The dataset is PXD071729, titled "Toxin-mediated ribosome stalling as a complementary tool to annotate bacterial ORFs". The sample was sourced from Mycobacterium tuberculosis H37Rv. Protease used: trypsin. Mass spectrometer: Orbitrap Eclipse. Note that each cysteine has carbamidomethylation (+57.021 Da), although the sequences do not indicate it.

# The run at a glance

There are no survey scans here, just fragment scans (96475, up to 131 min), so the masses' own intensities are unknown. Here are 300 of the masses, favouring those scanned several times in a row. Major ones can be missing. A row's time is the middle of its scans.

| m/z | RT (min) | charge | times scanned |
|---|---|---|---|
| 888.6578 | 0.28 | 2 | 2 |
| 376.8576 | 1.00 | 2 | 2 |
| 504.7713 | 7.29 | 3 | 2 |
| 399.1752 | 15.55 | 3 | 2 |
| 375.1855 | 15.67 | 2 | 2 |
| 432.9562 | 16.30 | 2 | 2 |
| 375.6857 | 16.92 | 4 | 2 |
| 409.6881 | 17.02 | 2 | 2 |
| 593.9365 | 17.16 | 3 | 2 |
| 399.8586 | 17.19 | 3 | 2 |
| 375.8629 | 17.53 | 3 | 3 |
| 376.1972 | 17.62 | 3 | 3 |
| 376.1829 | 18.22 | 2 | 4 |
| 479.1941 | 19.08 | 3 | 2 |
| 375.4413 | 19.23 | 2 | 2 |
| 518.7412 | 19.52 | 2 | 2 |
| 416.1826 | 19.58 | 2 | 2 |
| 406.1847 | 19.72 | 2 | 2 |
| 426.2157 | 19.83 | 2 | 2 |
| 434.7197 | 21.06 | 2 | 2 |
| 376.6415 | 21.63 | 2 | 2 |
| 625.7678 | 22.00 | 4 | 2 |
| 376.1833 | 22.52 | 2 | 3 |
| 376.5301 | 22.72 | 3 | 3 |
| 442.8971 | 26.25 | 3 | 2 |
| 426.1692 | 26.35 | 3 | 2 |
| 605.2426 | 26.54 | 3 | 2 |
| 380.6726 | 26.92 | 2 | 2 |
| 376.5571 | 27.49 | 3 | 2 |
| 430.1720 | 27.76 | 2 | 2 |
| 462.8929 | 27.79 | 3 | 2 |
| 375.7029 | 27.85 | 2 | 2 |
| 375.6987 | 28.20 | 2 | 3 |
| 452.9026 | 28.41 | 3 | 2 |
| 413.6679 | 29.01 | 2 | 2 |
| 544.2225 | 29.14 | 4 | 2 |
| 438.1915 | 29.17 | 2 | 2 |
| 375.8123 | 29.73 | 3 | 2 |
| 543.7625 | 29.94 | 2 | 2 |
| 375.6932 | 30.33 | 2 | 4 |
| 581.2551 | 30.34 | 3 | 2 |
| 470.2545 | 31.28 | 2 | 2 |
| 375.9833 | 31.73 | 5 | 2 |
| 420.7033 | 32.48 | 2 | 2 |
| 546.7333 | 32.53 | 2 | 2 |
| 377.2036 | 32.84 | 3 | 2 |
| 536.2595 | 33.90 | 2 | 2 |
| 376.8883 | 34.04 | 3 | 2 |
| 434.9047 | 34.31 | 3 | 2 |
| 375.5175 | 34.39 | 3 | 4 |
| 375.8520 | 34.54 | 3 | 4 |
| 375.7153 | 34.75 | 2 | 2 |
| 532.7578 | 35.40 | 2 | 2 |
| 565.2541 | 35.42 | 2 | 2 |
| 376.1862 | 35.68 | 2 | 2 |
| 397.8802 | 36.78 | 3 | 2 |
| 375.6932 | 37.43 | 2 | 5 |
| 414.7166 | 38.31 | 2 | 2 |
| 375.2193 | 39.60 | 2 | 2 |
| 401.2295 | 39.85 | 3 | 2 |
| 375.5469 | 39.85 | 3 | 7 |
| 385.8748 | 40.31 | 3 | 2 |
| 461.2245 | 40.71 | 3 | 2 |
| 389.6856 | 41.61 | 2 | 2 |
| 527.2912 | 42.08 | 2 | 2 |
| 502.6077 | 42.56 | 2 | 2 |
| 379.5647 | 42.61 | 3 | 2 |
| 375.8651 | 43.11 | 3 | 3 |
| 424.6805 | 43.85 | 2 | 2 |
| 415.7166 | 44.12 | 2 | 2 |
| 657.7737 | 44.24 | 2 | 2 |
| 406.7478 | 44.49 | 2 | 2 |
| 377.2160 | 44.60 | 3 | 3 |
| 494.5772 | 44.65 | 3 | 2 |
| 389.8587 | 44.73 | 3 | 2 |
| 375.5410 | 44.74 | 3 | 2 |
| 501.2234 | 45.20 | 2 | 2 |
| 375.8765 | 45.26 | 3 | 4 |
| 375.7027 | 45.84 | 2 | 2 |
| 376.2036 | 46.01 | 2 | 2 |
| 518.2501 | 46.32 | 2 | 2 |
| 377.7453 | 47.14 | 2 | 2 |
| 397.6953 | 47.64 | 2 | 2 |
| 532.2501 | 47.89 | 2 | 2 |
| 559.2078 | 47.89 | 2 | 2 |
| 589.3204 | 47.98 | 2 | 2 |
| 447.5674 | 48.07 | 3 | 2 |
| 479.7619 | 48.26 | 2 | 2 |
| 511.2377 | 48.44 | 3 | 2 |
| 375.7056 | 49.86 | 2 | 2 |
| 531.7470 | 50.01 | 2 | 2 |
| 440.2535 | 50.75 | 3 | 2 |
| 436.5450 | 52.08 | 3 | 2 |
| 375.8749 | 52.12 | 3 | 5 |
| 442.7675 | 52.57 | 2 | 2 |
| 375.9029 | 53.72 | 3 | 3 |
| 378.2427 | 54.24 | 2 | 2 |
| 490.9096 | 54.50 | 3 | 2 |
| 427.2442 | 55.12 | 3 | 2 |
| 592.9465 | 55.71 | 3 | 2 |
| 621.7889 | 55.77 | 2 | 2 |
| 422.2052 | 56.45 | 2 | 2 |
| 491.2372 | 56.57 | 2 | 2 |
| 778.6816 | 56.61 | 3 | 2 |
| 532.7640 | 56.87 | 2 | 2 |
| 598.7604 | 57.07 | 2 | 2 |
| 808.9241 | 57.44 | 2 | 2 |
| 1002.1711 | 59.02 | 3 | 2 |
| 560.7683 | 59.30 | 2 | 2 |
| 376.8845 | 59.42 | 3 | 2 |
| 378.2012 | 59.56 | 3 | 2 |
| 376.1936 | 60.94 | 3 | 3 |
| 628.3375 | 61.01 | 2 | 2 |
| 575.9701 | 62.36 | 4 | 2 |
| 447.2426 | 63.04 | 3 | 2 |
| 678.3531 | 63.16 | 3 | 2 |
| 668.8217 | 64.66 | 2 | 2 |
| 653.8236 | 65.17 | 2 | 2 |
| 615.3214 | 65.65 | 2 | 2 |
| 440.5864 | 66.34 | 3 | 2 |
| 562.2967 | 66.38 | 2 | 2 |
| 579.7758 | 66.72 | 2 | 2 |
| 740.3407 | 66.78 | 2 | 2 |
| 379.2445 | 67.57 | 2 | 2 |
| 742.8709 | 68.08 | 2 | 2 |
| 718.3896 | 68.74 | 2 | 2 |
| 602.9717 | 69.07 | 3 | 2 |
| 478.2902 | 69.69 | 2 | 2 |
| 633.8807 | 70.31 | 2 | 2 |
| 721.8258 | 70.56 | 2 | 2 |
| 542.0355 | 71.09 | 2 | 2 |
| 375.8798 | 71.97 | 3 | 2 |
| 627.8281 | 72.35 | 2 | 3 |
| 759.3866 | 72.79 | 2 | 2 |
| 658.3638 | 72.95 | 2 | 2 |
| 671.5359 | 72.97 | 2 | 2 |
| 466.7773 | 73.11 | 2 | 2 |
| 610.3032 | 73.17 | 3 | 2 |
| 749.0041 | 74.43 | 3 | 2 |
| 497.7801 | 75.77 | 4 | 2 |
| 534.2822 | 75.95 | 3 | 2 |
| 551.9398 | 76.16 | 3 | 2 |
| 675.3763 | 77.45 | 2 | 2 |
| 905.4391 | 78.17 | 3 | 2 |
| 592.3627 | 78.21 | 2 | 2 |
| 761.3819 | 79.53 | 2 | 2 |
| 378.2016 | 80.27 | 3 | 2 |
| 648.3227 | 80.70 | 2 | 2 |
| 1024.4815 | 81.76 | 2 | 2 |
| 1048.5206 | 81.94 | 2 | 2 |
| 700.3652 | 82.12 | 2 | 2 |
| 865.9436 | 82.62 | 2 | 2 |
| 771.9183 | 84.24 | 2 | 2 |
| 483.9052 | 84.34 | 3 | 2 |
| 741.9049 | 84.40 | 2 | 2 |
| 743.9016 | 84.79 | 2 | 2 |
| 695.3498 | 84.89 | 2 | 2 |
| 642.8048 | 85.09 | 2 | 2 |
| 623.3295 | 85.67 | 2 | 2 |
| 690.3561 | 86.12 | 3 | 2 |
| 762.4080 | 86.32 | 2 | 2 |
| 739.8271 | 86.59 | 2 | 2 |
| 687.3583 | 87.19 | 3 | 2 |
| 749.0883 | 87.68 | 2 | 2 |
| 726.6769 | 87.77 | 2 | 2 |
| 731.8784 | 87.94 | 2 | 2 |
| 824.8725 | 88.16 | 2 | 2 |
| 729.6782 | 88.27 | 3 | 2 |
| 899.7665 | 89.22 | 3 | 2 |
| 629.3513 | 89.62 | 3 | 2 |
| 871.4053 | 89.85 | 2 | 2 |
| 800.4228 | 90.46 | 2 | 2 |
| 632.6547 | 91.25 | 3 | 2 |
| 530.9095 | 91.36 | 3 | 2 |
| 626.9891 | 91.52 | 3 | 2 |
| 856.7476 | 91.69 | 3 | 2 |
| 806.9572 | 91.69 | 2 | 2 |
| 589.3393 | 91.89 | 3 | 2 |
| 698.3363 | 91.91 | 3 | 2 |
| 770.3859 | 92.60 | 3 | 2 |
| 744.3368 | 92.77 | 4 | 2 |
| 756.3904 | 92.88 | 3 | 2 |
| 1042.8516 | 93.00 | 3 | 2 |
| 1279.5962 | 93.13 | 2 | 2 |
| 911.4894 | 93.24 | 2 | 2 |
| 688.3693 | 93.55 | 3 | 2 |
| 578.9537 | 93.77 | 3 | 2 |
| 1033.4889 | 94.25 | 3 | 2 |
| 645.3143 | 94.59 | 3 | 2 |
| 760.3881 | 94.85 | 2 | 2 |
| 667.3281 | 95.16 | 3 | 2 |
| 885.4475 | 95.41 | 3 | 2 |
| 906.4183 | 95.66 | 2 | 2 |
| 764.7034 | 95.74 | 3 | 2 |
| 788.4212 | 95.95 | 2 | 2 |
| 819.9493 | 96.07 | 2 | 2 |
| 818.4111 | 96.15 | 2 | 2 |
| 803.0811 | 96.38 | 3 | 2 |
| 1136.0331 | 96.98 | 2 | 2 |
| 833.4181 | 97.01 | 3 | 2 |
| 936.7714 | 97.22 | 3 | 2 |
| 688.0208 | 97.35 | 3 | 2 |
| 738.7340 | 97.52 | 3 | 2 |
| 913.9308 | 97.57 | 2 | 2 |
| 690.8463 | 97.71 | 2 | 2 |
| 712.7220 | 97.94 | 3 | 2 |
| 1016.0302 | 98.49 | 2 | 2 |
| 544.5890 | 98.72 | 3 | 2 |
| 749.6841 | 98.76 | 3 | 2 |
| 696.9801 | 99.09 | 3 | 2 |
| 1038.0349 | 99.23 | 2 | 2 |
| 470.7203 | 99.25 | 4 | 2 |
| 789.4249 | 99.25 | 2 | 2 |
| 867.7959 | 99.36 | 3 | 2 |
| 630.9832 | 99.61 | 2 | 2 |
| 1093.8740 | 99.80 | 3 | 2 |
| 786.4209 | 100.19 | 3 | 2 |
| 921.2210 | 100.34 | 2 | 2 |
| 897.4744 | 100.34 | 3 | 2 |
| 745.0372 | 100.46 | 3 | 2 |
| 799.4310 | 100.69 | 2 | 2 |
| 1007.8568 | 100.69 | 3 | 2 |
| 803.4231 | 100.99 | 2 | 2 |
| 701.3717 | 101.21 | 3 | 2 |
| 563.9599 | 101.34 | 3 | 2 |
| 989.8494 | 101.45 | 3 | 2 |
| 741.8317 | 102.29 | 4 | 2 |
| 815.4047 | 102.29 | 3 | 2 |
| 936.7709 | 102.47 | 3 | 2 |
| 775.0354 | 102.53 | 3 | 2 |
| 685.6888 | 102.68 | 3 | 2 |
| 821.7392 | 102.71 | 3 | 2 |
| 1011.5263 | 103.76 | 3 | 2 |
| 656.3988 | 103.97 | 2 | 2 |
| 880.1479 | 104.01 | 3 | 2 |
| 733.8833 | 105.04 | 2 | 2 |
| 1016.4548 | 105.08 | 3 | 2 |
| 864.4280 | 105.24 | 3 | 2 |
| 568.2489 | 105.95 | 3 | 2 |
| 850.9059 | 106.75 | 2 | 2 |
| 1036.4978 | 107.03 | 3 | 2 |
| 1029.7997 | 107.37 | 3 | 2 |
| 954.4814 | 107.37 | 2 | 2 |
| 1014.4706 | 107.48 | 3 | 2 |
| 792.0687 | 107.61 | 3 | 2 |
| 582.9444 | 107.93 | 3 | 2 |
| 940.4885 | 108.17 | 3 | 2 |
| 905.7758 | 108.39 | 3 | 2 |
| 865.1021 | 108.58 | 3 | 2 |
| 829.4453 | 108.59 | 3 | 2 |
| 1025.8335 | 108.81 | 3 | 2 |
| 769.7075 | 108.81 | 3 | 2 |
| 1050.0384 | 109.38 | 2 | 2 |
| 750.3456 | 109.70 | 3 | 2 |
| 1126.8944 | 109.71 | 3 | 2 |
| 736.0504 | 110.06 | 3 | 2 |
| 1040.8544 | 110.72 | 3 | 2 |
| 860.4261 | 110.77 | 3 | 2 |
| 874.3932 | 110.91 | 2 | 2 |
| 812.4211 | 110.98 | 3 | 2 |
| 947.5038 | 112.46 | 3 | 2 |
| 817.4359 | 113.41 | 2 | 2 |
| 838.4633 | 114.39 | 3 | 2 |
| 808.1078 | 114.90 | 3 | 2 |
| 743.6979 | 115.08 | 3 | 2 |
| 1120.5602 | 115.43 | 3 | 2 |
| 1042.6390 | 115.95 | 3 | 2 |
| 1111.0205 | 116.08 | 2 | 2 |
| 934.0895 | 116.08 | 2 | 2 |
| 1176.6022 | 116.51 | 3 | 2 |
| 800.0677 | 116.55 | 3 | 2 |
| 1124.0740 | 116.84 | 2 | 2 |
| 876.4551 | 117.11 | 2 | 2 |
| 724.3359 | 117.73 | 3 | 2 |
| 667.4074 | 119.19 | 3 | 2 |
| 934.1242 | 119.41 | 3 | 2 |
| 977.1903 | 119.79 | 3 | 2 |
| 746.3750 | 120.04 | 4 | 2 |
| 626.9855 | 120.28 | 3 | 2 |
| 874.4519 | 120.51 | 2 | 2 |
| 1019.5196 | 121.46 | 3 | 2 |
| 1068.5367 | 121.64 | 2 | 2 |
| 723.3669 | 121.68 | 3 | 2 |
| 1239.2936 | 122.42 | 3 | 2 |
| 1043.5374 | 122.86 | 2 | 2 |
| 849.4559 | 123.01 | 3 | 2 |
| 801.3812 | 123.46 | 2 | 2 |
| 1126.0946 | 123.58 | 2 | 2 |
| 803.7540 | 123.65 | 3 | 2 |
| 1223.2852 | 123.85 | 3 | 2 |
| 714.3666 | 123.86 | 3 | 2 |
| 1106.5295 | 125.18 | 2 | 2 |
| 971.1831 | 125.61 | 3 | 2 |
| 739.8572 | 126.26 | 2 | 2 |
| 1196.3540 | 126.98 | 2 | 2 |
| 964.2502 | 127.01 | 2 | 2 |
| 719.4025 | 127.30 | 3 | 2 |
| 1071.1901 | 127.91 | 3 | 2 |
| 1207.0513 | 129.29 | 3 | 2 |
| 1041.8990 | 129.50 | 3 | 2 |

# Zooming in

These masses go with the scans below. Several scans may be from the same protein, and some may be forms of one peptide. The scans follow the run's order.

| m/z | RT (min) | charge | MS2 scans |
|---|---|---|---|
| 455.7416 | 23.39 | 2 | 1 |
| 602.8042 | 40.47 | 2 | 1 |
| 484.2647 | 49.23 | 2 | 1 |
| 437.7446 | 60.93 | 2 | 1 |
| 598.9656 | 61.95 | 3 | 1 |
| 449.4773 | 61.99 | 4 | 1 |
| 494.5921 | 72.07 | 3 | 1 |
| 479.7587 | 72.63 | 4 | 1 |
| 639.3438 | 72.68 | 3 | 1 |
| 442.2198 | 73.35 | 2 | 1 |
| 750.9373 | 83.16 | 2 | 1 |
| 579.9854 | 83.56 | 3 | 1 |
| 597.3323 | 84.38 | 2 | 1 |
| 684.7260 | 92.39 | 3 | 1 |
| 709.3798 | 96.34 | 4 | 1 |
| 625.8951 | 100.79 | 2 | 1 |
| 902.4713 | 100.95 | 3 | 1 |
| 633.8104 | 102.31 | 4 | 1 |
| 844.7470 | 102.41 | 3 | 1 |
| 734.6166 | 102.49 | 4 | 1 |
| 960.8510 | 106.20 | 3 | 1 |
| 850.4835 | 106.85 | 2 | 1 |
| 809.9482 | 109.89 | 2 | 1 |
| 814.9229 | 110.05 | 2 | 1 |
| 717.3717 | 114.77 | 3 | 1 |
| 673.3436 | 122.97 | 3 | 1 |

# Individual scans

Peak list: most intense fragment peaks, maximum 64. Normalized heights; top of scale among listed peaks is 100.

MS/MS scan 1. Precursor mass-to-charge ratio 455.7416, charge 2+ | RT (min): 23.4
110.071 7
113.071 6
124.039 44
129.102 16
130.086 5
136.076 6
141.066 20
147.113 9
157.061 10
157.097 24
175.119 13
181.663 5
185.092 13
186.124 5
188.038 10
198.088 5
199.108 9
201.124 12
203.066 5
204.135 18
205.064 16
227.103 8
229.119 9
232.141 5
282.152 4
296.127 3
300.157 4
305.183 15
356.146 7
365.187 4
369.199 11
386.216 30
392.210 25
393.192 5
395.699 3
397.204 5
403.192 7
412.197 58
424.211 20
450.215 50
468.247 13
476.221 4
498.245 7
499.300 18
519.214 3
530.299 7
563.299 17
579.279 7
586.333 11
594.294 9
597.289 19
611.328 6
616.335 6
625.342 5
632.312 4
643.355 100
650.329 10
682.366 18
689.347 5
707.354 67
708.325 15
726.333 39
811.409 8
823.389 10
Peptide call: VEALEHGR
Match probability: 0.90
Other candidates: none close
Annotation: 110.071 [immonium H] | 175.119 [y1] | 201.124 [a2] | 229.119 [b2] | 232.141 [y2] | 300.157 [b3] | 369.199 [y3] | 397.204 [y7-H2O++] | 498.245 [y4] | 611.328 [y5] | 682.366 [y6] | 811.409 [y7]
Likely also present: SPEEYTGK [z=2] - 147.113 [y1] | 185.092 [b2] | 204.135 [y2] | 305.183 [y3] | 468.247 [y4] | 597.289 [y5] | 726.333 [y6] | 823.389 [y7]

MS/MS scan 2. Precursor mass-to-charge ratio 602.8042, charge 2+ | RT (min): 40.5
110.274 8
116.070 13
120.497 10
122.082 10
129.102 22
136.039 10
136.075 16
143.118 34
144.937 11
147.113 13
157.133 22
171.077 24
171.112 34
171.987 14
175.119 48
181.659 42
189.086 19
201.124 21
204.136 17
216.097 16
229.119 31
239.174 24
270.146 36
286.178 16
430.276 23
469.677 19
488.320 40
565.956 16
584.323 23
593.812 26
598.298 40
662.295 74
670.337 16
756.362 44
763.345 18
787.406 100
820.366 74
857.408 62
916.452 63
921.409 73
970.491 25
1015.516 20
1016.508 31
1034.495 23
Peptide call: VALTGTPM(ox)ENR
Match probability: 0.99
Other candidates: none close
Annotation: 143.118 [a2] | 171.112 [b2] | 175.119 [y1] | 286.178 [internal ALT] | 598.298 [y5-CH4SO] | 662.295 [y5] | 756.362 [y7-CH4SO] | 763.345 [y6] | 787.406 [b8] | 820.366 [y7] | 857.408 [y8-CH4SO] | 916.452 [b9] | 921.409 [y8] | 1034.495 [y9]

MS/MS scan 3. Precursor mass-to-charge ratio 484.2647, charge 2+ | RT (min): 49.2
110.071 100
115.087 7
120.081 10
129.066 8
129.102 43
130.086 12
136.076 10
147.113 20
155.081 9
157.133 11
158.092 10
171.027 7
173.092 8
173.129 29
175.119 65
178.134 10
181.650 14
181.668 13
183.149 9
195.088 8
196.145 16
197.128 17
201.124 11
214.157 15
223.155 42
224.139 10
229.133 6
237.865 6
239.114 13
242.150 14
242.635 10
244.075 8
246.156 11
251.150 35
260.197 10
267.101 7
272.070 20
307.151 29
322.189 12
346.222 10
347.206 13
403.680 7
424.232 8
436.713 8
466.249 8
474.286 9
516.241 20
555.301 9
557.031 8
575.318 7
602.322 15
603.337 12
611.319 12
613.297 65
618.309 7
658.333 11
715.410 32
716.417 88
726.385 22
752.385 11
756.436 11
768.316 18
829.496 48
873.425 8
Peptide call: QLLPPEDR
Match probability: 0.98
Other candidates: none close
Annotation: 158.092 [y1-NH3] | 175.119 [y1] | 214.157 [a2] | 224.139 [b2-H2O] | 242.150 [b2] | 307.151 [y5++] | 516.241 [y4] | 613.297 [y5] | 726.385 [y6]

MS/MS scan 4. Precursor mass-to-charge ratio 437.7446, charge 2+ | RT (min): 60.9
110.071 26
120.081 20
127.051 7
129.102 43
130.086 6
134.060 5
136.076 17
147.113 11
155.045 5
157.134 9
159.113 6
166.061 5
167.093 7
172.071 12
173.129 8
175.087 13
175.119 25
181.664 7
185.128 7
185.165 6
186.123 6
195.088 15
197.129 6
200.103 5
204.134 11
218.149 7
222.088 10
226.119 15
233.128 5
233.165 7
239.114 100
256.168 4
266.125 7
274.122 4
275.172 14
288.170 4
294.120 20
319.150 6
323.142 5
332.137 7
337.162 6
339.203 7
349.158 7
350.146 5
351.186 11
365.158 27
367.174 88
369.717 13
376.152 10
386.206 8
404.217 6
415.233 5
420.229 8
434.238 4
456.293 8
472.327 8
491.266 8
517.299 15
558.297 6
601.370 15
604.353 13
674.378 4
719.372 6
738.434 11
Peptide call: GNVLAAMAK
Match probability: 0.90
Other candidates: none close
Annotation: 129.102 [y1-H2O] | 130.086 [y1-NH3] | 147.113 [y1] | 155.045 [b2-NH3] | 172.071 [b2] | 218.149 [y2] | 420.229 [y4] | 491.266 [y5] | 604.353 [y6]

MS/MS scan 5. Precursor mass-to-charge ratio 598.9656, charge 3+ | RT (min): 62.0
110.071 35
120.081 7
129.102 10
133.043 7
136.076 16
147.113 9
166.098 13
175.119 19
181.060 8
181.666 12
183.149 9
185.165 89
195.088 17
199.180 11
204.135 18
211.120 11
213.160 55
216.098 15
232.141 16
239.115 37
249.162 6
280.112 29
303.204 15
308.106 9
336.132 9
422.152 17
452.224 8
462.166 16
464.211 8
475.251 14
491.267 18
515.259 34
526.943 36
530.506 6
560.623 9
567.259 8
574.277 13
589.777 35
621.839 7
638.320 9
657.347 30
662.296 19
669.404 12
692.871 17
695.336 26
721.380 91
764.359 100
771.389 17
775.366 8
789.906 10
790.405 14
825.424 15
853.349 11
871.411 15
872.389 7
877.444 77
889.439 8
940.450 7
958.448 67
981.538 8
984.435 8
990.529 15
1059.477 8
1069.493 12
Peptide call: DTHGAAACWRPVLQGR
Match probability: 0.99
Other candidates: none close
Annotation: 110.071 [immonium H] | 133.043 [immonium C(cam)] | 175.119 [y1] | 232.141 [y2] | 336.132 [b3-H2O] | 526.943 [y14+++] | 560.623 [y15+++] | 621.839 [y10++] | 657.347 [y11++] | 669.404 [y6] | 692.871 [y12++] | 721.380 [y13++] | 789.906 [y14++] | 790.405 [y14++ isotope]

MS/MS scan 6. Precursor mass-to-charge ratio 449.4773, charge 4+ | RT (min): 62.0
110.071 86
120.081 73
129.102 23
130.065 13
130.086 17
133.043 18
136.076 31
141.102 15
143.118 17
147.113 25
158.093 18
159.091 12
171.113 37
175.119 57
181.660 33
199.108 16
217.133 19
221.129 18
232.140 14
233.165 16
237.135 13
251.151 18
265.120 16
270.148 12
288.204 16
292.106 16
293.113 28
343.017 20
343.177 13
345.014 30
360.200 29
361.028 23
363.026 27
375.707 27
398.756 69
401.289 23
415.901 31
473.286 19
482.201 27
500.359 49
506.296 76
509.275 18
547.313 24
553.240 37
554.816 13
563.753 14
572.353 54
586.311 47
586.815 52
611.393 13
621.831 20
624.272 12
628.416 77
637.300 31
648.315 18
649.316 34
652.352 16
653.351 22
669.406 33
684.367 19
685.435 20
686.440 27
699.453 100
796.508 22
Same neutral mass as scan 5, in a different charge state and at about the same time. Shared peaks include scan 5's y1, y2, y6 and y10++.
Peptide call: DTHGAAACWRPVLQGR
Match probability: 0.99
Other candidates: none close
Annotation: 110.071 [immonium H] | 133.043 [immonium C(cam)] | 158.093 [y1-NH3] | 159.091 [immonium W] | 175.119 [y1] | 232.140 [y2] | 343.177 [y3-NH3] | 360.200 [y3] | 473.286 [y4] | 482.201 [b5] | 506.296 [y8++] | 553.240 [b6] | 563.753 [b10++] | 572.353 [y5] | 586.311 [y9++] | 586.815 [y9++ isotope] | 621.831 [y10++] | 624.272 [b7] | 669.406 [y6]
Likely also present: TPAQVLLR [z=2] - 199.108 [b2] | 270.148 [b3] | 288.204 [y2] | 401.289 [y3] | 500.359 [y4] | 628.416 [y5] | 699.453 [y6] | 796.508 [y7]

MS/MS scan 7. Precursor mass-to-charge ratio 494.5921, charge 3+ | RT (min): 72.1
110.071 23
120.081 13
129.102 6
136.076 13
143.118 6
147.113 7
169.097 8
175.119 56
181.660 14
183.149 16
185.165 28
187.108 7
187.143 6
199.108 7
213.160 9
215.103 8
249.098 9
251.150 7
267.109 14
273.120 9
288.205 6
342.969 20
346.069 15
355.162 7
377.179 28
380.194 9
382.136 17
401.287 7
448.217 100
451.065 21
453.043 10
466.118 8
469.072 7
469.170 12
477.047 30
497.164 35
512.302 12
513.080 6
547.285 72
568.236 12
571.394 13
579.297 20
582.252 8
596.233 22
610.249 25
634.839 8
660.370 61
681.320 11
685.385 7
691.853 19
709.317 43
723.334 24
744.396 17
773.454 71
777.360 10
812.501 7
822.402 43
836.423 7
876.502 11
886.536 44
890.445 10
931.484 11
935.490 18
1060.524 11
Peptide call: VDDEHLLLVASDR
Match probability: 0.99
Other candidates: none close
Annotation: 110.071 [immonium H] | 175.119 [y1] | 185.165 [internal LV-CO] | 187.108 [a2] | 213.160 [internal LV] | 215.103 [b2] | 249.098 [internal EH-H2O] | 251.150 [internal HL] | 267.109 [internal EH] | 273.120 [y2-NH3] | 355.162 [b6++] | 377.179 [y3] | 380.194 [internal EHL] | 382.136 [internal DEH] | 448.217 [y4] | 497.164 [internal DDEH] | 512.302 [y9++] | 547.285 [y5] | 568.236 [a5] | 596.233 [b5] | 660.370 [y6] | 681.320 [a6] | 691.853 [y12++] | 709.317 [b6] | 773.454 [y7] | 822.402 [b7] | 886.536 [y8] | 935.490 [b8]

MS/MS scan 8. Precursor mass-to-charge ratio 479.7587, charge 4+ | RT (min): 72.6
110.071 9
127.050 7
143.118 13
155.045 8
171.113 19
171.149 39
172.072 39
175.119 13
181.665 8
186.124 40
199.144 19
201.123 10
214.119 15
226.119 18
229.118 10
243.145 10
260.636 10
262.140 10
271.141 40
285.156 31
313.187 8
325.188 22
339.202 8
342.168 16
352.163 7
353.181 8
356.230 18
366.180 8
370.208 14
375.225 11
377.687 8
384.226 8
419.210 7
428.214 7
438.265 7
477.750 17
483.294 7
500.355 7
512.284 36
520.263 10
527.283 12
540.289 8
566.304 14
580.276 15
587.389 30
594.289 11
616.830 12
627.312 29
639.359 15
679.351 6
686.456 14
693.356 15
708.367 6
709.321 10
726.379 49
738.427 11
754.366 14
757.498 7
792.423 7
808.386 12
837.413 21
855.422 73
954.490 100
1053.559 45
Peptide call: AGGTGLNLTAANHVVHLDR
Match probability: 0.90
Other candidates: none close
Annotation: 110.071 [immonium H] | 175.119 [y1] | 540.289 [y4] | 566.304 [y10++] | 616.830 [y11++] | 639.359 [y5] | 738.427 [y6]
Likely also present: LGNVVVEVDHLDK [z=3] - 171.113 [b2] | 262.140 [y2] | 285.156 [b3] | 375.225 [y3] | 384.226 [b4] | 483.294 [b5] | 512.284 [y4] | 627.312 [y5] | 726.379 [y6] | 855.422 [y7] | 954.490 [y8] | 1053.559 [y9]

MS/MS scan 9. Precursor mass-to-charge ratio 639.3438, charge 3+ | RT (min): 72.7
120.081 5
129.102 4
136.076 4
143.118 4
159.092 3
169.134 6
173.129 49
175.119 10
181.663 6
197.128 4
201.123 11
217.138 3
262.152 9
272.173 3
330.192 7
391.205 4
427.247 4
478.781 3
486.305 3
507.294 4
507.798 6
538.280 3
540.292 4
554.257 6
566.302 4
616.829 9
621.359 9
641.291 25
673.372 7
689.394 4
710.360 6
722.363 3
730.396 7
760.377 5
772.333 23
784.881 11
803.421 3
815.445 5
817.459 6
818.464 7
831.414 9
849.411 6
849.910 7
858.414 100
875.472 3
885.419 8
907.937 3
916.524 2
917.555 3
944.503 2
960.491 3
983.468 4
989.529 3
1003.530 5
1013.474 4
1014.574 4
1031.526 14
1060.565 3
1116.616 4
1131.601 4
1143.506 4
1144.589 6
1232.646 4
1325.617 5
Same neutral mass as scan 8, at another charge and at about the same time. Recurring here: that scan's y1, y4, y10++ and y11++.
Peptide call: AGGTGLNLTAANHVVHLDR
Match probability: 0.99
Other candidates: none close
Annotation: 175.119 [y1] | 540.292 [y4] | 554.257 [b7-NH3] | 566.302 [y10++] | 616.829 [y11++] | 673.372 [y12++] | 730.396 [y13++] | 815.445 [y15++] | 989.529 [y8] | 1060.565 [y9] | 1131.601 [y10] | 1232.646 [y11]
Likely also present: TVFSRPGSAGALMSYESR [z=3] - 201.123 [b2] | 262.152 [y2] | 641.291 [y5] | 772.333 [y6] | 885.419 [y7] | 960.491 [b10] | 1013.474 [y9] | 1031.526 [b11] | 1325.617 [y13]

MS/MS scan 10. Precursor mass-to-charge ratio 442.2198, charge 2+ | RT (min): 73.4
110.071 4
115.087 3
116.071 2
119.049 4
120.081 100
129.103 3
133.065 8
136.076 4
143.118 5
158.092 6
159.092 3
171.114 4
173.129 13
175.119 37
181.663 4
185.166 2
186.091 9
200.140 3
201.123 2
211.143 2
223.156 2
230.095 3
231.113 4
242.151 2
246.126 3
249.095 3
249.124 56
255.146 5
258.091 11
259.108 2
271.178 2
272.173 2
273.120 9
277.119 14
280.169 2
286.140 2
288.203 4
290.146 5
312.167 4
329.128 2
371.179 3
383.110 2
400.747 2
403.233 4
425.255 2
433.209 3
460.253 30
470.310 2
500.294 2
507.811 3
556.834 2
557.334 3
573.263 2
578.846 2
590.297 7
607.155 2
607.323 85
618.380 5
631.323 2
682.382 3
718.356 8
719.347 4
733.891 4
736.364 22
Peptide call: FEFGIDR
Match probability: 0.99
Other candidates: none close
Annotation: 120.081 [immonium F] | 143.118 [internal GI-CO] | 158.092 [y1-NH3] | 171.114 [internal GI] | 175.119 [y1] | 249.124 [a2] | 259.108 [b2-H2O] | 273.120 [y2-NH3] | 277.119 [b2] | 286.140 [internal GID] | 290.146 [y2] | 403.233 [y3] | 433.209 [internal FGID] | 460.253 [y4] | 590.297 [y5-NH3] | 607.323 [y5] | 718.356 [y6-H2O] | 736.364 [y6]

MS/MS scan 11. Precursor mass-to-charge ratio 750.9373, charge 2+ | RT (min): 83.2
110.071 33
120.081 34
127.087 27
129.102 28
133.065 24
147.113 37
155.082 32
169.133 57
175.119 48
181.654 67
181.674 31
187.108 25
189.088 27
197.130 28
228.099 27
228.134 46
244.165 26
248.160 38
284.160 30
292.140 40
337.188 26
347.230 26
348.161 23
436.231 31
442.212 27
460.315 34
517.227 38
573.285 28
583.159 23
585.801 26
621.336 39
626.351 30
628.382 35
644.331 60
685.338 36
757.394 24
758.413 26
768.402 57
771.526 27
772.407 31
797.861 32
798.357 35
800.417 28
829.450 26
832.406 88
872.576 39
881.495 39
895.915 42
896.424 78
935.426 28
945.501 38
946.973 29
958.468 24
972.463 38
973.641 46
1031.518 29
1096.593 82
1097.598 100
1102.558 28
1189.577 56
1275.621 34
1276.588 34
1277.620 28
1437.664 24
Peptide call: STGPANTTLVVIVTK
Match probability: 0.90
Other candidates: none close
Annotation: 129.102 [y1-H2O] | 147.113 [y1] | 189.088 [b2] | 228.099 [b3-H2O] | 248.160 [y2] | 347.230 [y3] | 460.315 [y4] | 628.382 [y12++] | 771.526 [y7] | 872.576 [y8] | 973.641 [y9]

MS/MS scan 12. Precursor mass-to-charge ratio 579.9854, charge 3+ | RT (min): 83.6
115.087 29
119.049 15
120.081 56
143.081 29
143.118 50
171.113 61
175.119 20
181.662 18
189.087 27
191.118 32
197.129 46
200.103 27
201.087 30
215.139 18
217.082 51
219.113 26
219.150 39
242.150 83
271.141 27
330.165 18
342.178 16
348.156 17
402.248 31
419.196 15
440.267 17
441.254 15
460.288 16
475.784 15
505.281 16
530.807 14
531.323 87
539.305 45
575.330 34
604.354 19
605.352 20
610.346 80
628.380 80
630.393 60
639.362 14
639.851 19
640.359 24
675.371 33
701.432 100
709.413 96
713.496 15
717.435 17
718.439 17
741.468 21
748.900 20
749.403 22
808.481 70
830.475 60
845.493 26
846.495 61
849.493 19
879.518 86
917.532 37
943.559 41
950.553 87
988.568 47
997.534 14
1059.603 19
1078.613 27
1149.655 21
Peptide call: AAVFAEAQAAVVAHGVAR
Match probability: 0.99
Other candidates: none close
Annotation: 115.087 [a2] | 120.081 [immonium F] | 143.081 [b2] | 175.119 [y1] | 242.150 [b3] | 271.141 [internal AQA] | 342.178 [internal AQAA] | 348.156 [internal FAE] | 402.248 [y4] | 419.196 [internal FAEA] | 440.267 [y9++] | 475.784 [y10++] | 539.305 [y5] | 575.330 [y12++] | 610.346 [y6] | 639.851 [y13++] | 675.371 [y14++] | 709.413 [y7] | 748.900 [y15++] | 749.403 [y15++ isotope] | 808.481 [y8] | 879.518 [y9] | 950.553 [y10] | 1078.613 [y11] | 1149.655 [y12]
Likely also present: SELEAVAATLR [z=2] - 217.082 [b2] | 330.165 [b3] | 460.288 [y4] | 531.323 [y5] | 630.393 [y6] | 701.432 [y7] | 830.475 [y8] | 943.559 [y9]

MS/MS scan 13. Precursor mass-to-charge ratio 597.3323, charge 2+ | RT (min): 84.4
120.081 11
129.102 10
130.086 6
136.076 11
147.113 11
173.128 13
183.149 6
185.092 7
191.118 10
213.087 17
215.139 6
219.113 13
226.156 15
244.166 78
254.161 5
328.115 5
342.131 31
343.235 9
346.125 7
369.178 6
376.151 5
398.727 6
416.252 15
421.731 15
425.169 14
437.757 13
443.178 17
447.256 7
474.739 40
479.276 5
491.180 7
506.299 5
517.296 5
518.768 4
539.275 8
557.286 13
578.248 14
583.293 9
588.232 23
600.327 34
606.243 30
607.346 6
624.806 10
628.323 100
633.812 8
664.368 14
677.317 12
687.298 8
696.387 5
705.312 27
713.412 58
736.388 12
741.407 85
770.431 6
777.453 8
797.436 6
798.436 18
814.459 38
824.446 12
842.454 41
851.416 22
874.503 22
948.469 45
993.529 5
Peptide call: FATPLFTPATK
Match probability: 0.90
Other candidates: none close
Annotation: 120.081 [immonium F] | 129.102 [y1-H2O] | 130.086 [y1-NH3] | 147.113 [y1] | 191.118 [a2] | 219.113 [b2] | 416.252 [y4] | 437.757 [y8++] | 479.276 [y9-H2O++] | 517.296 [y5] | 664.368 [y6] | 777.453 [y7] | 874.503 [y8]

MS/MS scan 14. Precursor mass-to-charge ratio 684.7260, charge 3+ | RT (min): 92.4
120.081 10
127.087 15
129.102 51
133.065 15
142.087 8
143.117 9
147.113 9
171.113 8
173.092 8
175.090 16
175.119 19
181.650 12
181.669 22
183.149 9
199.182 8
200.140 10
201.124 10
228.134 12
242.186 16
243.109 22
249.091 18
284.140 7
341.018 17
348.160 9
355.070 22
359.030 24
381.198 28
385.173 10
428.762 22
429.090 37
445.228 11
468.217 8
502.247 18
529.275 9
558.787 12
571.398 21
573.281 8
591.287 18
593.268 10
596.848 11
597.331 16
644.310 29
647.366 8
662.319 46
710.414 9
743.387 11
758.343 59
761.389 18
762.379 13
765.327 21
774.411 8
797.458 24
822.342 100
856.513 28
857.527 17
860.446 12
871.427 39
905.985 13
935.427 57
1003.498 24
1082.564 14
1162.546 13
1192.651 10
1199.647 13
Peptide call: LKTDPAIIDDLPEKIEIK selected as M+1
Match probability: 0.65
Other candidates: none close
Annotation: 129.102 [y1-H2O] | 147.113 [y1] | 242.186 [b2] | 428.762 [y7++] | 797.458 [y14++] | 856.513 [y7] | 1082.564 [b10] | 1199.647 [y10]

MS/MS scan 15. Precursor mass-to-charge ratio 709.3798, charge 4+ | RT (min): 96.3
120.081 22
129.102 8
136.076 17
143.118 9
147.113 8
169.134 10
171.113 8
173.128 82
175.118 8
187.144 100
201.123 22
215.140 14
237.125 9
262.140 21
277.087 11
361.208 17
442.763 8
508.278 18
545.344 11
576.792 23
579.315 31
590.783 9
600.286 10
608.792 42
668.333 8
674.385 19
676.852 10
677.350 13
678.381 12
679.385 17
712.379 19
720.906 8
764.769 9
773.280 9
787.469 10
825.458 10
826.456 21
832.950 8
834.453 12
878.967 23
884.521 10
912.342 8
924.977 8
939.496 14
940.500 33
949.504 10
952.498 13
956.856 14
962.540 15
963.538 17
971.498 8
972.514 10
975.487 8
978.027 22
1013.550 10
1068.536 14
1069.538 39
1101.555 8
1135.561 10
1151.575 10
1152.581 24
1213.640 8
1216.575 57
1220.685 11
Peptide call: KTTAEILALAASHPDDVDTPLEVTAVR selected as M+1
Match probability: 0.60
Other candidates: none close
Annotation: 175.118 [y1] | 442.763 [y8++] | 545.344 [y5] | 674.385 [y6] | 787.469 [y7] | 884.521 [y8] | 924.977 [b18++] | 975.487 [b19++]

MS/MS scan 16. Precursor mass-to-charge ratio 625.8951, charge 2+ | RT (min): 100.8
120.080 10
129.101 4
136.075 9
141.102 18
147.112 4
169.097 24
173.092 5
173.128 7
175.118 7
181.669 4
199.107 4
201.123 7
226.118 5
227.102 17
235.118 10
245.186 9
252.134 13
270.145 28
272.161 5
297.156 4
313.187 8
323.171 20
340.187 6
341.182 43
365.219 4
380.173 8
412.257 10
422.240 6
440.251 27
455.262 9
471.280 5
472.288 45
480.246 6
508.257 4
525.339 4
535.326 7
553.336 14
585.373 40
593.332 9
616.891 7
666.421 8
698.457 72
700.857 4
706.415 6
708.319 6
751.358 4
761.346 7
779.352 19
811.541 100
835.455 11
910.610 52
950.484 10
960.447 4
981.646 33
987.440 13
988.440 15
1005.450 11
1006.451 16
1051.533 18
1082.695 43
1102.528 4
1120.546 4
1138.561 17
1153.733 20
Peptide call: PATAVLLLPSLR
Match probability: 0.99
Other candidates: none close
Annotation: 141.102 [a2] | 169.097 [b2] | 173.092 [internal AT] | 173.128 [internal SL-CO] | 175.118 [y1] | 201.123 [internal SL] | 252.134 [b3-H2O] | 270.145 [b3] | 272.161 [internal TAV] | 313.187 [a4] | 323.171 [b4-H2O] | 341.182 [b4] | 412.257 [a5] | 422.240 [b5-H2O] | 440.251 [b5] | 455.262 [y4-NH3] | 472.288 [y4] | 525.339 [a6] | 535.326 [b6-H2O] | 553.336 [b6] | 585.373 [y5] | 616.891 [parent-H2O++] | 666.421 [b7] | 698.457 [y6] | 811.541 [y7] | 910.610 [y8] | 981.646 [y9] | 1082.695 [y10] | 1153.733 [y11]

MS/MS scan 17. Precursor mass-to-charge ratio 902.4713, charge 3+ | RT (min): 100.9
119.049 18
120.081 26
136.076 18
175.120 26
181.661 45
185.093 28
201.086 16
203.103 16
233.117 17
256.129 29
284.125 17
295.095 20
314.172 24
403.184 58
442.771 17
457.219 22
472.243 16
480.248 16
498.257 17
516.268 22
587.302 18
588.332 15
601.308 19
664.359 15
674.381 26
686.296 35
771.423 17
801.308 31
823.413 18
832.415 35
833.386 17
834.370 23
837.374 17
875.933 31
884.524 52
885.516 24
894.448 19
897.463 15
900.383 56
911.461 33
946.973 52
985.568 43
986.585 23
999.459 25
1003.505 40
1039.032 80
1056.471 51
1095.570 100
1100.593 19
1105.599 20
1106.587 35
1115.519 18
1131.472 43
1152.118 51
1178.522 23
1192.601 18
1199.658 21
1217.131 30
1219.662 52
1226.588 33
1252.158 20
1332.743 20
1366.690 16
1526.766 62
Peptide call: TTAEILALAASHPDDVDTPLEVTAVR
Match probability: 0.99
Other candidates: none close
Annotation: 175.120 [y1] | 185.093 [b2-H2O] | 201.086 [internal AE] | 203.103 [b2] | 256.129 [b3-H2O] | 314.172 [internal AEI] | 403.184 [b4] | 442.771 [y8++] | 498.257 [b5-H2O] | 516.268 [b5] | 674.381 [y6] | 823.413 [y15-H2O++] | 832.415 [y15++] | 875.933 [y16++] | 884.524 [b9] | 911.461 [b18++] | 946.973 [y18++] | 985.568 [y9] | 1003.505 [y19++] | 1039.032 [y20++] | 1095.570 [y21++] | 1100.593 [y10] | 1152.118 [y22++] | 1199.658 [y11] | 1252.158 [y24++] | 1526.766 [y14]

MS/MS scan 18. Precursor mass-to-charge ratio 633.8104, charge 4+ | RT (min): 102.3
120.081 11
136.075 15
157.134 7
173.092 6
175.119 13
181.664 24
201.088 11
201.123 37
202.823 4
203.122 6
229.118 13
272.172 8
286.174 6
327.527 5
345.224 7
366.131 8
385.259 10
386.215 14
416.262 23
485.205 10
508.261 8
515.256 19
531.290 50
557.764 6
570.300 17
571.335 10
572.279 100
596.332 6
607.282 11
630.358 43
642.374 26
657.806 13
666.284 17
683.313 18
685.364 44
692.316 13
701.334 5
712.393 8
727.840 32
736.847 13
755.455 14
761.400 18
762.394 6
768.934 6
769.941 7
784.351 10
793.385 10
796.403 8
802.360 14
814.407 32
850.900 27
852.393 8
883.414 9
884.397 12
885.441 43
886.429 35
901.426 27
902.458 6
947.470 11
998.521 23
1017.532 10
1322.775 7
Peptide call: AEVGGHDPHELATSALDAMVDAAVR
Match probability: 0.99
Other candidates: none close
Annotation: 173.092 [a2] | 175.119 [y1] | 201.088 [b2] | 286.174 [internal LAT] | 345.224 [y3] | 416.262 [y4] | 531.290 [y5] | 607.282 [b12++] | 630.358 [y6] | 657.806 [b13++] | 666.284 [b7] | 692.316 [b14-H2O++] | 701.334 [b14++] | 727.840 [b15-H2O++] | 736.847 [b15++] | 761.400 [y7] | 793.385 [b16++] | 850.900 [b17++] | 885.441 [y17++] | 886.429 [b18++] | 947.470 [y9]
Likely also present: DLSNEATAVIAEIGENPR [z=3] - 229.118 [b2] | 272.172 [y2] | 386.215 [y3] | 515.256 [y4] | 572.279 [y5] | 685.364 [y6] | 802.360 [b8] | 814.407 [y7] | 901.426 [b9]

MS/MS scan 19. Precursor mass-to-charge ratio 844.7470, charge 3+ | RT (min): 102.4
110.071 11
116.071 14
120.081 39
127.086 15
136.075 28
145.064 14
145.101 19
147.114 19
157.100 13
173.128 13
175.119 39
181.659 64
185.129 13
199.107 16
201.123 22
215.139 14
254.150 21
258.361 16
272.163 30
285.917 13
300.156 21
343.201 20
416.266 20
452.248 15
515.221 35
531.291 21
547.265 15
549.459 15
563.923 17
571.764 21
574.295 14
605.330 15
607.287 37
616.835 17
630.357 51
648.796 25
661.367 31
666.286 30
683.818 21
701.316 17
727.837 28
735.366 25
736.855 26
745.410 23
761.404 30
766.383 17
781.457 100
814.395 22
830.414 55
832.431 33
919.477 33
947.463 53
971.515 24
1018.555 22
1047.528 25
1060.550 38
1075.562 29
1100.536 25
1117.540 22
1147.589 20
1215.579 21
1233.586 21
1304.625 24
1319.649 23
The same neutral mass as scan 18, in a different charge state and at about the same time. The peaks in common include scan 18's b12++, b15++, y1, y4, y5, y6, y7 and y9.
Peptide call: AEVGGHDPHELATSALDAMVDAAVR
Match probability: 0.99
Other candidates: none close
Annotation: 110.071 [immonium H] | 175.119 [y1] | 272.163 [a3] | 300.156 [b3] | 416.266 [y4] | 515.221 [b10++] | 531.291 [y5] | 571.764 [b11++] | 607.287 [b12++] | 630.357 [y6] | 648.796 [b13-H2O++] | 666.286 [b7] | 701.316 [b14++] | 727.837 [b15-H2O++] | 736.855 [b15++] | 761.404 [y7] | 832.431 [y8] | 947.463 [y9] | 1060.550 [y10] | 1319.649 [y13]

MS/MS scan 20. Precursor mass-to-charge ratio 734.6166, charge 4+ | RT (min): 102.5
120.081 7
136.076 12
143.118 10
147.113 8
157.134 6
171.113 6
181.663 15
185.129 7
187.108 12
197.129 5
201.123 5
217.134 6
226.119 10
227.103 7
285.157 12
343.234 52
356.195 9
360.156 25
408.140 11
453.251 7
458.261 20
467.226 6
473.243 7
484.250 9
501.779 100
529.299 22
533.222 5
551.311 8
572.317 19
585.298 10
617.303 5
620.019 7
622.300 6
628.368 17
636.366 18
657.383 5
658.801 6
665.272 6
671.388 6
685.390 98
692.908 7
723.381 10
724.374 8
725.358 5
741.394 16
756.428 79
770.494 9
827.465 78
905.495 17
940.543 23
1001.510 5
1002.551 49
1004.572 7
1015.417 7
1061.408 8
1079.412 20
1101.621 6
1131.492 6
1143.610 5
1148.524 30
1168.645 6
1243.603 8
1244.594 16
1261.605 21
Peptide call: TM(ox)HFGDGTSEPFDLLAVVPPHVPSAAAR
Match probability: 0.90
Other candidates: none close
Annotation: 120.081 [immonium F] | 360.156 [internal PFD] | 453.251 [y9++] | 473.243 [internal PFDL] | 501.779 [y10++] | 533.222 [b4] | 551.311 [y11++] | 572.317 [y6] | 636.366 [y13++] | 671.388 [y7] | 692.908 [y14++] | 905.495 [y9] | 1002.551 [y10] | 1015.417 [b10-CH4SO] | 1061.408 [b10-H2O] | 1079.412 [b10] | 1101.621 [y11]

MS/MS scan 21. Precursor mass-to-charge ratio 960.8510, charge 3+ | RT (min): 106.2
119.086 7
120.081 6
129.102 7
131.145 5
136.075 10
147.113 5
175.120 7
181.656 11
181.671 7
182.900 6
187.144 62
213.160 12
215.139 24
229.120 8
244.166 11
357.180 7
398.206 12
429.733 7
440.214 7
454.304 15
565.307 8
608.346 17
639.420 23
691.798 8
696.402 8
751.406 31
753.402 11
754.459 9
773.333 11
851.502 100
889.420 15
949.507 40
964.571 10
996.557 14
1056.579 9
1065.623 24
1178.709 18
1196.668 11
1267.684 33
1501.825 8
Peptide call: TLSTSADNVWAIGDATVLTLPN(deam)GKPLPK
Match probability: 0.90
Other candidates: none close
Annotation: 129.102 [y1-H2O] | 147.113 [y1] | 187.144 [a2] | 213.160 [internal VL] | 215.139 [b2] | 244.166 [y2] | 357.180 [internal AIGD] | 398.206 [internal PN(deam)GK] | 454.304 [y4] | 639.420 [y6] | 754.459 [y7] | 773.333 [b8-NH3] | 851.502 [y8] | 889.420 [b9] | 964.571 [y9] | 996.557 [y19++] | 1065.623 [y10] | 1178.709 [y11]

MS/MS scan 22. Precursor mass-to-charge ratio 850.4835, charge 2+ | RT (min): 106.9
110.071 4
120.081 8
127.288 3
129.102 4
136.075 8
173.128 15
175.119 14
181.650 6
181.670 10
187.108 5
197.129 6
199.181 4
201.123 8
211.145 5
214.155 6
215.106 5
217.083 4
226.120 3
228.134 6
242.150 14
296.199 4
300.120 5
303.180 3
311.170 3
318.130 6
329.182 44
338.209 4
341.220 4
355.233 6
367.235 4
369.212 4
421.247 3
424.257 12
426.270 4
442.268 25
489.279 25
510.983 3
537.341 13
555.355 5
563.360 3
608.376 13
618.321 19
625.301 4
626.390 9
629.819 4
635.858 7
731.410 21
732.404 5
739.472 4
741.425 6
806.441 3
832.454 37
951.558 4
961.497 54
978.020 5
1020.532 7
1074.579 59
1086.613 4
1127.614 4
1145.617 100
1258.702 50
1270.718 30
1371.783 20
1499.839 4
Peptide call: TVQLLALETLESVQR
Match probability: 0.99
Other candidates: none close
Annotation: 173.128 [a2] | 175.119 [y1] | 187.108 [internal SV] | 201.123 [b2] | 214.155 [internal QL-CO] | 217.083 [internal ES] | 228.134 [internal VQ] | 242.150 [internal QL] | 303.180 [y2] | 311.170 [b3-H2O] | 329.182 [b3] | 341.220 [internal VQL] | 355.233 [internal QLL] | 424.257 [b4-H2O] | 426.270 [internal QLLA] | 442.268 [b4] | 489.279 [y4] | 537.341 [b5-H2O] | 555.355 [b5] | 608.376 [b6-H2O] | 618.321 [y5] | 626.390 [b6] | 731.410 [y6] | 739.472 [b7] | 741.425 [y13-H2O++] | 832.454 [y7] | 951.558 [b9-H2O] | 961.497 [y8] | 1074.579 [y9] | 1127.614 [y10-H2O] | 1145.617 [y10] | 1258.702 [y11] | 1371.783 [y12] | 1499.839 [y13]

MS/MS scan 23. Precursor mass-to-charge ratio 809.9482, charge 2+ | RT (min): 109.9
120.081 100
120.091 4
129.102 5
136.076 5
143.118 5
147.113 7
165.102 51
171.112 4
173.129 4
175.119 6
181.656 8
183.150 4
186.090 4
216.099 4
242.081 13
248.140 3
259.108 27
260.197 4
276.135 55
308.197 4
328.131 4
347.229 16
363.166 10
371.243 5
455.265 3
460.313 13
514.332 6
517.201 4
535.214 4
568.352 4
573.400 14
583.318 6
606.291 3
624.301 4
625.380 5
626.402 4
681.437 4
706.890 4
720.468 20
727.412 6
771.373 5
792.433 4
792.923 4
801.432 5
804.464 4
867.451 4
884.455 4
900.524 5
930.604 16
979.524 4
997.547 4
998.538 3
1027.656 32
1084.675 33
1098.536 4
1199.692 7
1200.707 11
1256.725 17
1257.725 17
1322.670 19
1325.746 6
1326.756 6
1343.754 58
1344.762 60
Peptide call: FQSGDGPPIFLLSLK
Match probability: 0.99
Other candidates: none close
Annotation: 120.081 [immonium F] | 129.102 [y1-H2O] | 147.113 [y1] | 216.099 [internal QS] | 248.140 [a2] | 259.108 [b2-NH3] | 260.197 [y2] | 276.135 [b2] | 308.197 [internal PPI] | 347.229 [y3] | 363.166 [b3] | 455.265 [internal PPIF] | 460.313 [y4] | 514.332 [y9++] | 517.201 [b5-H2O] | 535.214 [b5] | 568.352 [internal PPIFL] | 573.400 [y5] | 681.437 [internal PPIFLL] | 720.468 [y6] | 727.412 [y14-H2O++] | 801.432 [parent-NH3++] | 930.604 [y8] | 1027.656 [y9] | 1084.675 [y10] | 1256.725 [y12] | 1257.725 [y12 isotope] | 1325.746 [y13-H2O] | 1326.756 [y13-H2O isotope] | 1343.754 [y13] | 1344.762 [y13 isotope]

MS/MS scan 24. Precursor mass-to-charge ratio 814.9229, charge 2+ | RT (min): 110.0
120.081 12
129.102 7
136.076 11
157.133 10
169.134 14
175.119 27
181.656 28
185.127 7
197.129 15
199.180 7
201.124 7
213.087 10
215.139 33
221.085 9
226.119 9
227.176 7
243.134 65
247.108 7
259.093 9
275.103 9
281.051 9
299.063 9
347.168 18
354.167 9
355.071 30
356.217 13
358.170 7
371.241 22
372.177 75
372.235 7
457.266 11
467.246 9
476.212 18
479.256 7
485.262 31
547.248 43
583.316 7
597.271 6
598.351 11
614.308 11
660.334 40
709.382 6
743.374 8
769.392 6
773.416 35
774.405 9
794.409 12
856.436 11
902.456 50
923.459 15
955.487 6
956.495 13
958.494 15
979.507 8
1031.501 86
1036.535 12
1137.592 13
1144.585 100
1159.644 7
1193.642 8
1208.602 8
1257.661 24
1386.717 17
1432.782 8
Peptide call: LEEILEEILAEGDR
Match probability: 0.99
Other candidates: none close
Annotation: 157.133 [internal LA-CO] | 175.119 [y1] | 185.127 [internal LA] | 199.180 [internal IL-CO] | 215.139 [a2] | 227.176 [internal IL] | 243.134 [b2] | 259.093 [internal EE] | 347.168 [y3] | 354.167 [b3-H2O] | 356.217 [internal EIL] | 372.177 [b3] | 457.266 [a4] | 467.246 [b4-H2O] | 476.212 [y4] | 485.262 [b4] | 547.248 [y5] | 598.351 [b5] | 660.334 [y6] | 709.382 [b6-H2O] | 773.416 [y7] | 856.436 [b7] | 902.456 [y8] | 1031.501 [y9] | 1144.585 [y10] | 1257.661 [y11] | 1386.717 [y12]

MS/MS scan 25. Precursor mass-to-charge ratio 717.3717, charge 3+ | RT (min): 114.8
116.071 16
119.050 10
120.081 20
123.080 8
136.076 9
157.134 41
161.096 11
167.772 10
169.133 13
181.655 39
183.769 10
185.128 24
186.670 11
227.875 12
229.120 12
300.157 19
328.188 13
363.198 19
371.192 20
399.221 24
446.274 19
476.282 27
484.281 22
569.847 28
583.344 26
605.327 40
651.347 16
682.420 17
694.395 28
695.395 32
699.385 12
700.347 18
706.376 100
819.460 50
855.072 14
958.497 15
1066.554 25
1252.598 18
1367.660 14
Peptide call: ALADLVVTDGEGW(kyn)LTELSTR
Match probability: 0.85
Other candidates: none close
Annotation: 157.134 [a2] | 185.128 [b2] | 229.120 [internal DL] | 300.157 [internal LAD] | 328.188 [internal DLV] | 363.198 [y3] | 371.192 [b4] | 399.221 [internal ADLV] | 476.282 [y4] | 484.281 [b5] | 583.344 [b6] | 605.327 [y5] | 682.420 [b7] | 706.376 [y6] | 819.460 [y7] | 1066.554 [y9] | 1252.598 [y11] | 1367.660 [y12]

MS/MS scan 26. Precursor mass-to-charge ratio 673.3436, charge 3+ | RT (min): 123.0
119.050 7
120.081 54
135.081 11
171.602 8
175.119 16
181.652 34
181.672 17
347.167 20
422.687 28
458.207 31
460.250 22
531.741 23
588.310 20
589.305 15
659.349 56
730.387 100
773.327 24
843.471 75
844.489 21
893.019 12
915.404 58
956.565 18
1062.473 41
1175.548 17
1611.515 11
Peptide call: CPAAPFEAAFLIAAQLGDR
Match probability: 0.98
Other candidates: none close
Annotation: 120.081 [immonium F] | 175.119 [y1] | 347.167 [y3] | 460.250 [y4] | 588.310 [y5] | 659.349 [y6] | 730.387 [y7] | 773.327 [b7] | 843.471 [y8] | 915.404 [b9] | 1062.473 [b10] | 1175.548 [b11]

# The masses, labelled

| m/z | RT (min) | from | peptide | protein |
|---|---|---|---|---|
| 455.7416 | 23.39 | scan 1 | VEALEHGR | Possible dehydrogenase/reductase (O07255) |
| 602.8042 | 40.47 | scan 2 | VALTGTPM(ox)ENR | helZ |
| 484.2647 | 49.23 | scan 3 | QLLPPEDR | Possible dehydrogenase/reductase (O07255) |
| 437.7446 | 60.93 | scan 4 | GNVLAAMAK | helZ |
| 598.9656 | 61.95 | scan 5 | DTHGAAACWRPVLQGR | helZ |
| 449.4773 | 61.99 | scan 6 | DTHGAAACWRPVLQGR | helZ |
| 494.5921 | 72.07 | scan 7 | VDDEHLLLVASDR | purC |
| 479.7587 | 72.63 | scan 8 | AGGTGLNLTAANHVVHLDR | helZ |
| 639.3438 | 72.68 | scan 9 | AGGTGLNLTAANHVVHLDR | helZ |
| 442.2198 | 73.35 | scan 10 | FEFGIDR | purC |
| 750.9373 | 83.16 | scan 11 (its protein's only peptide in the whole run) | STGPANTTLVVIVTK | era (rests on one peptide) |
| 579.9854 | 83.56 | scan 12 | AAVFAEAQAAVVAHGVAR | Possible dehydrogenase/reductase (O07255) |
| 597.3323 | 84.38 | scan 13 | FATPLFTPATK | purC |
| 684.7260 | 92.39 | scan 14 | LKTDPAIIDDLPEKIEIK selected as M+1 (uncertain) | helZ, if the peptide is right |
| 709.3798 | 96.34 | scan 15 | KTTAEILALAASHPDDVDTPLEVTAVR selected as M+1 (uncertain) | helZ, if the peptide is right |
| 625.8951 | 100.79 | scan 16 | PATAVLLLPSLR | helZ |
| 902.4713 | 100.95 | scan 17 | TTAEILALAASHPDDVDTPLEVTAVR | helZ |
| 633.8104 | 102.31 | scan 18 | AEVGGHDPHELATSALDAMVDAAVR | helZ |
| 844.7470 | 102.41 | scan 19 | AEVGGHDPHELATSALDAMVDAAVR | helZ |
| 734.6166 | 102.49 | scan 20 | TM(ox)HFGDGTSEPFDLLAVVPPHVPSAAAR | Possible dehydrogenase/reductase (O07255) |
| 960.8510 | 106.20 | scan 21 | TLSTSADNVWAIGDATVLTLPN(deam)GKPLPK | Possible dehydrogenase/reductase (O07255) |
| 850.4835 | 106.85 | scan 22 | TVQLLALETLESVQR | helZ |
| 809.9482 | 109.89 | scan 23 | FQSGDGPPIFLLSLK | helZ |
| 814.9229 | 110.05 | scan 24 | LEEILEEILAEGDR | helZ |
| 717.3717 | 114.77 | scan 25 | ALADLVVTDGEGW(kyn)LTELSTR | helZ |
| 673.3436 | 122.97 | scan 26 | CPAAPFEAAFLIAAQLGDR | Possible dehydrogenase/reductase (O07255) |

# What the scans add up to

- Scans 1, 3, 12, 20, 21 and 26: 6 peptides of Possible dehydrogenase/reductase (Rv0331, O07255). These scans cover residues 23-30, 141-148, 160-178, 233-260 and 276-321 of its 388 residues.
- Scans 2, 4, 5, 6, 8, 9, 16, 17, 18, 19, 22, 23, 24 and 25: 11 peptides of Probable helicase HelZ (helZ, I6YCF3). These scans cover residues 55-66, 148-163, 181-205, 478-503, 565-579, 687-697, 802-810, 838-851, 899-932 and 979-998 of its 1013 residues. Scans 14 and 15 may belong here too.
- Scans 7, 10 and 13: 3 peptides of Phosphoribosylaminoimidazole-succinocarboxamide synthase (purC, P9WHN1). These scans cover residues 22-34, 135-145 and 199-205 of its 297 residues.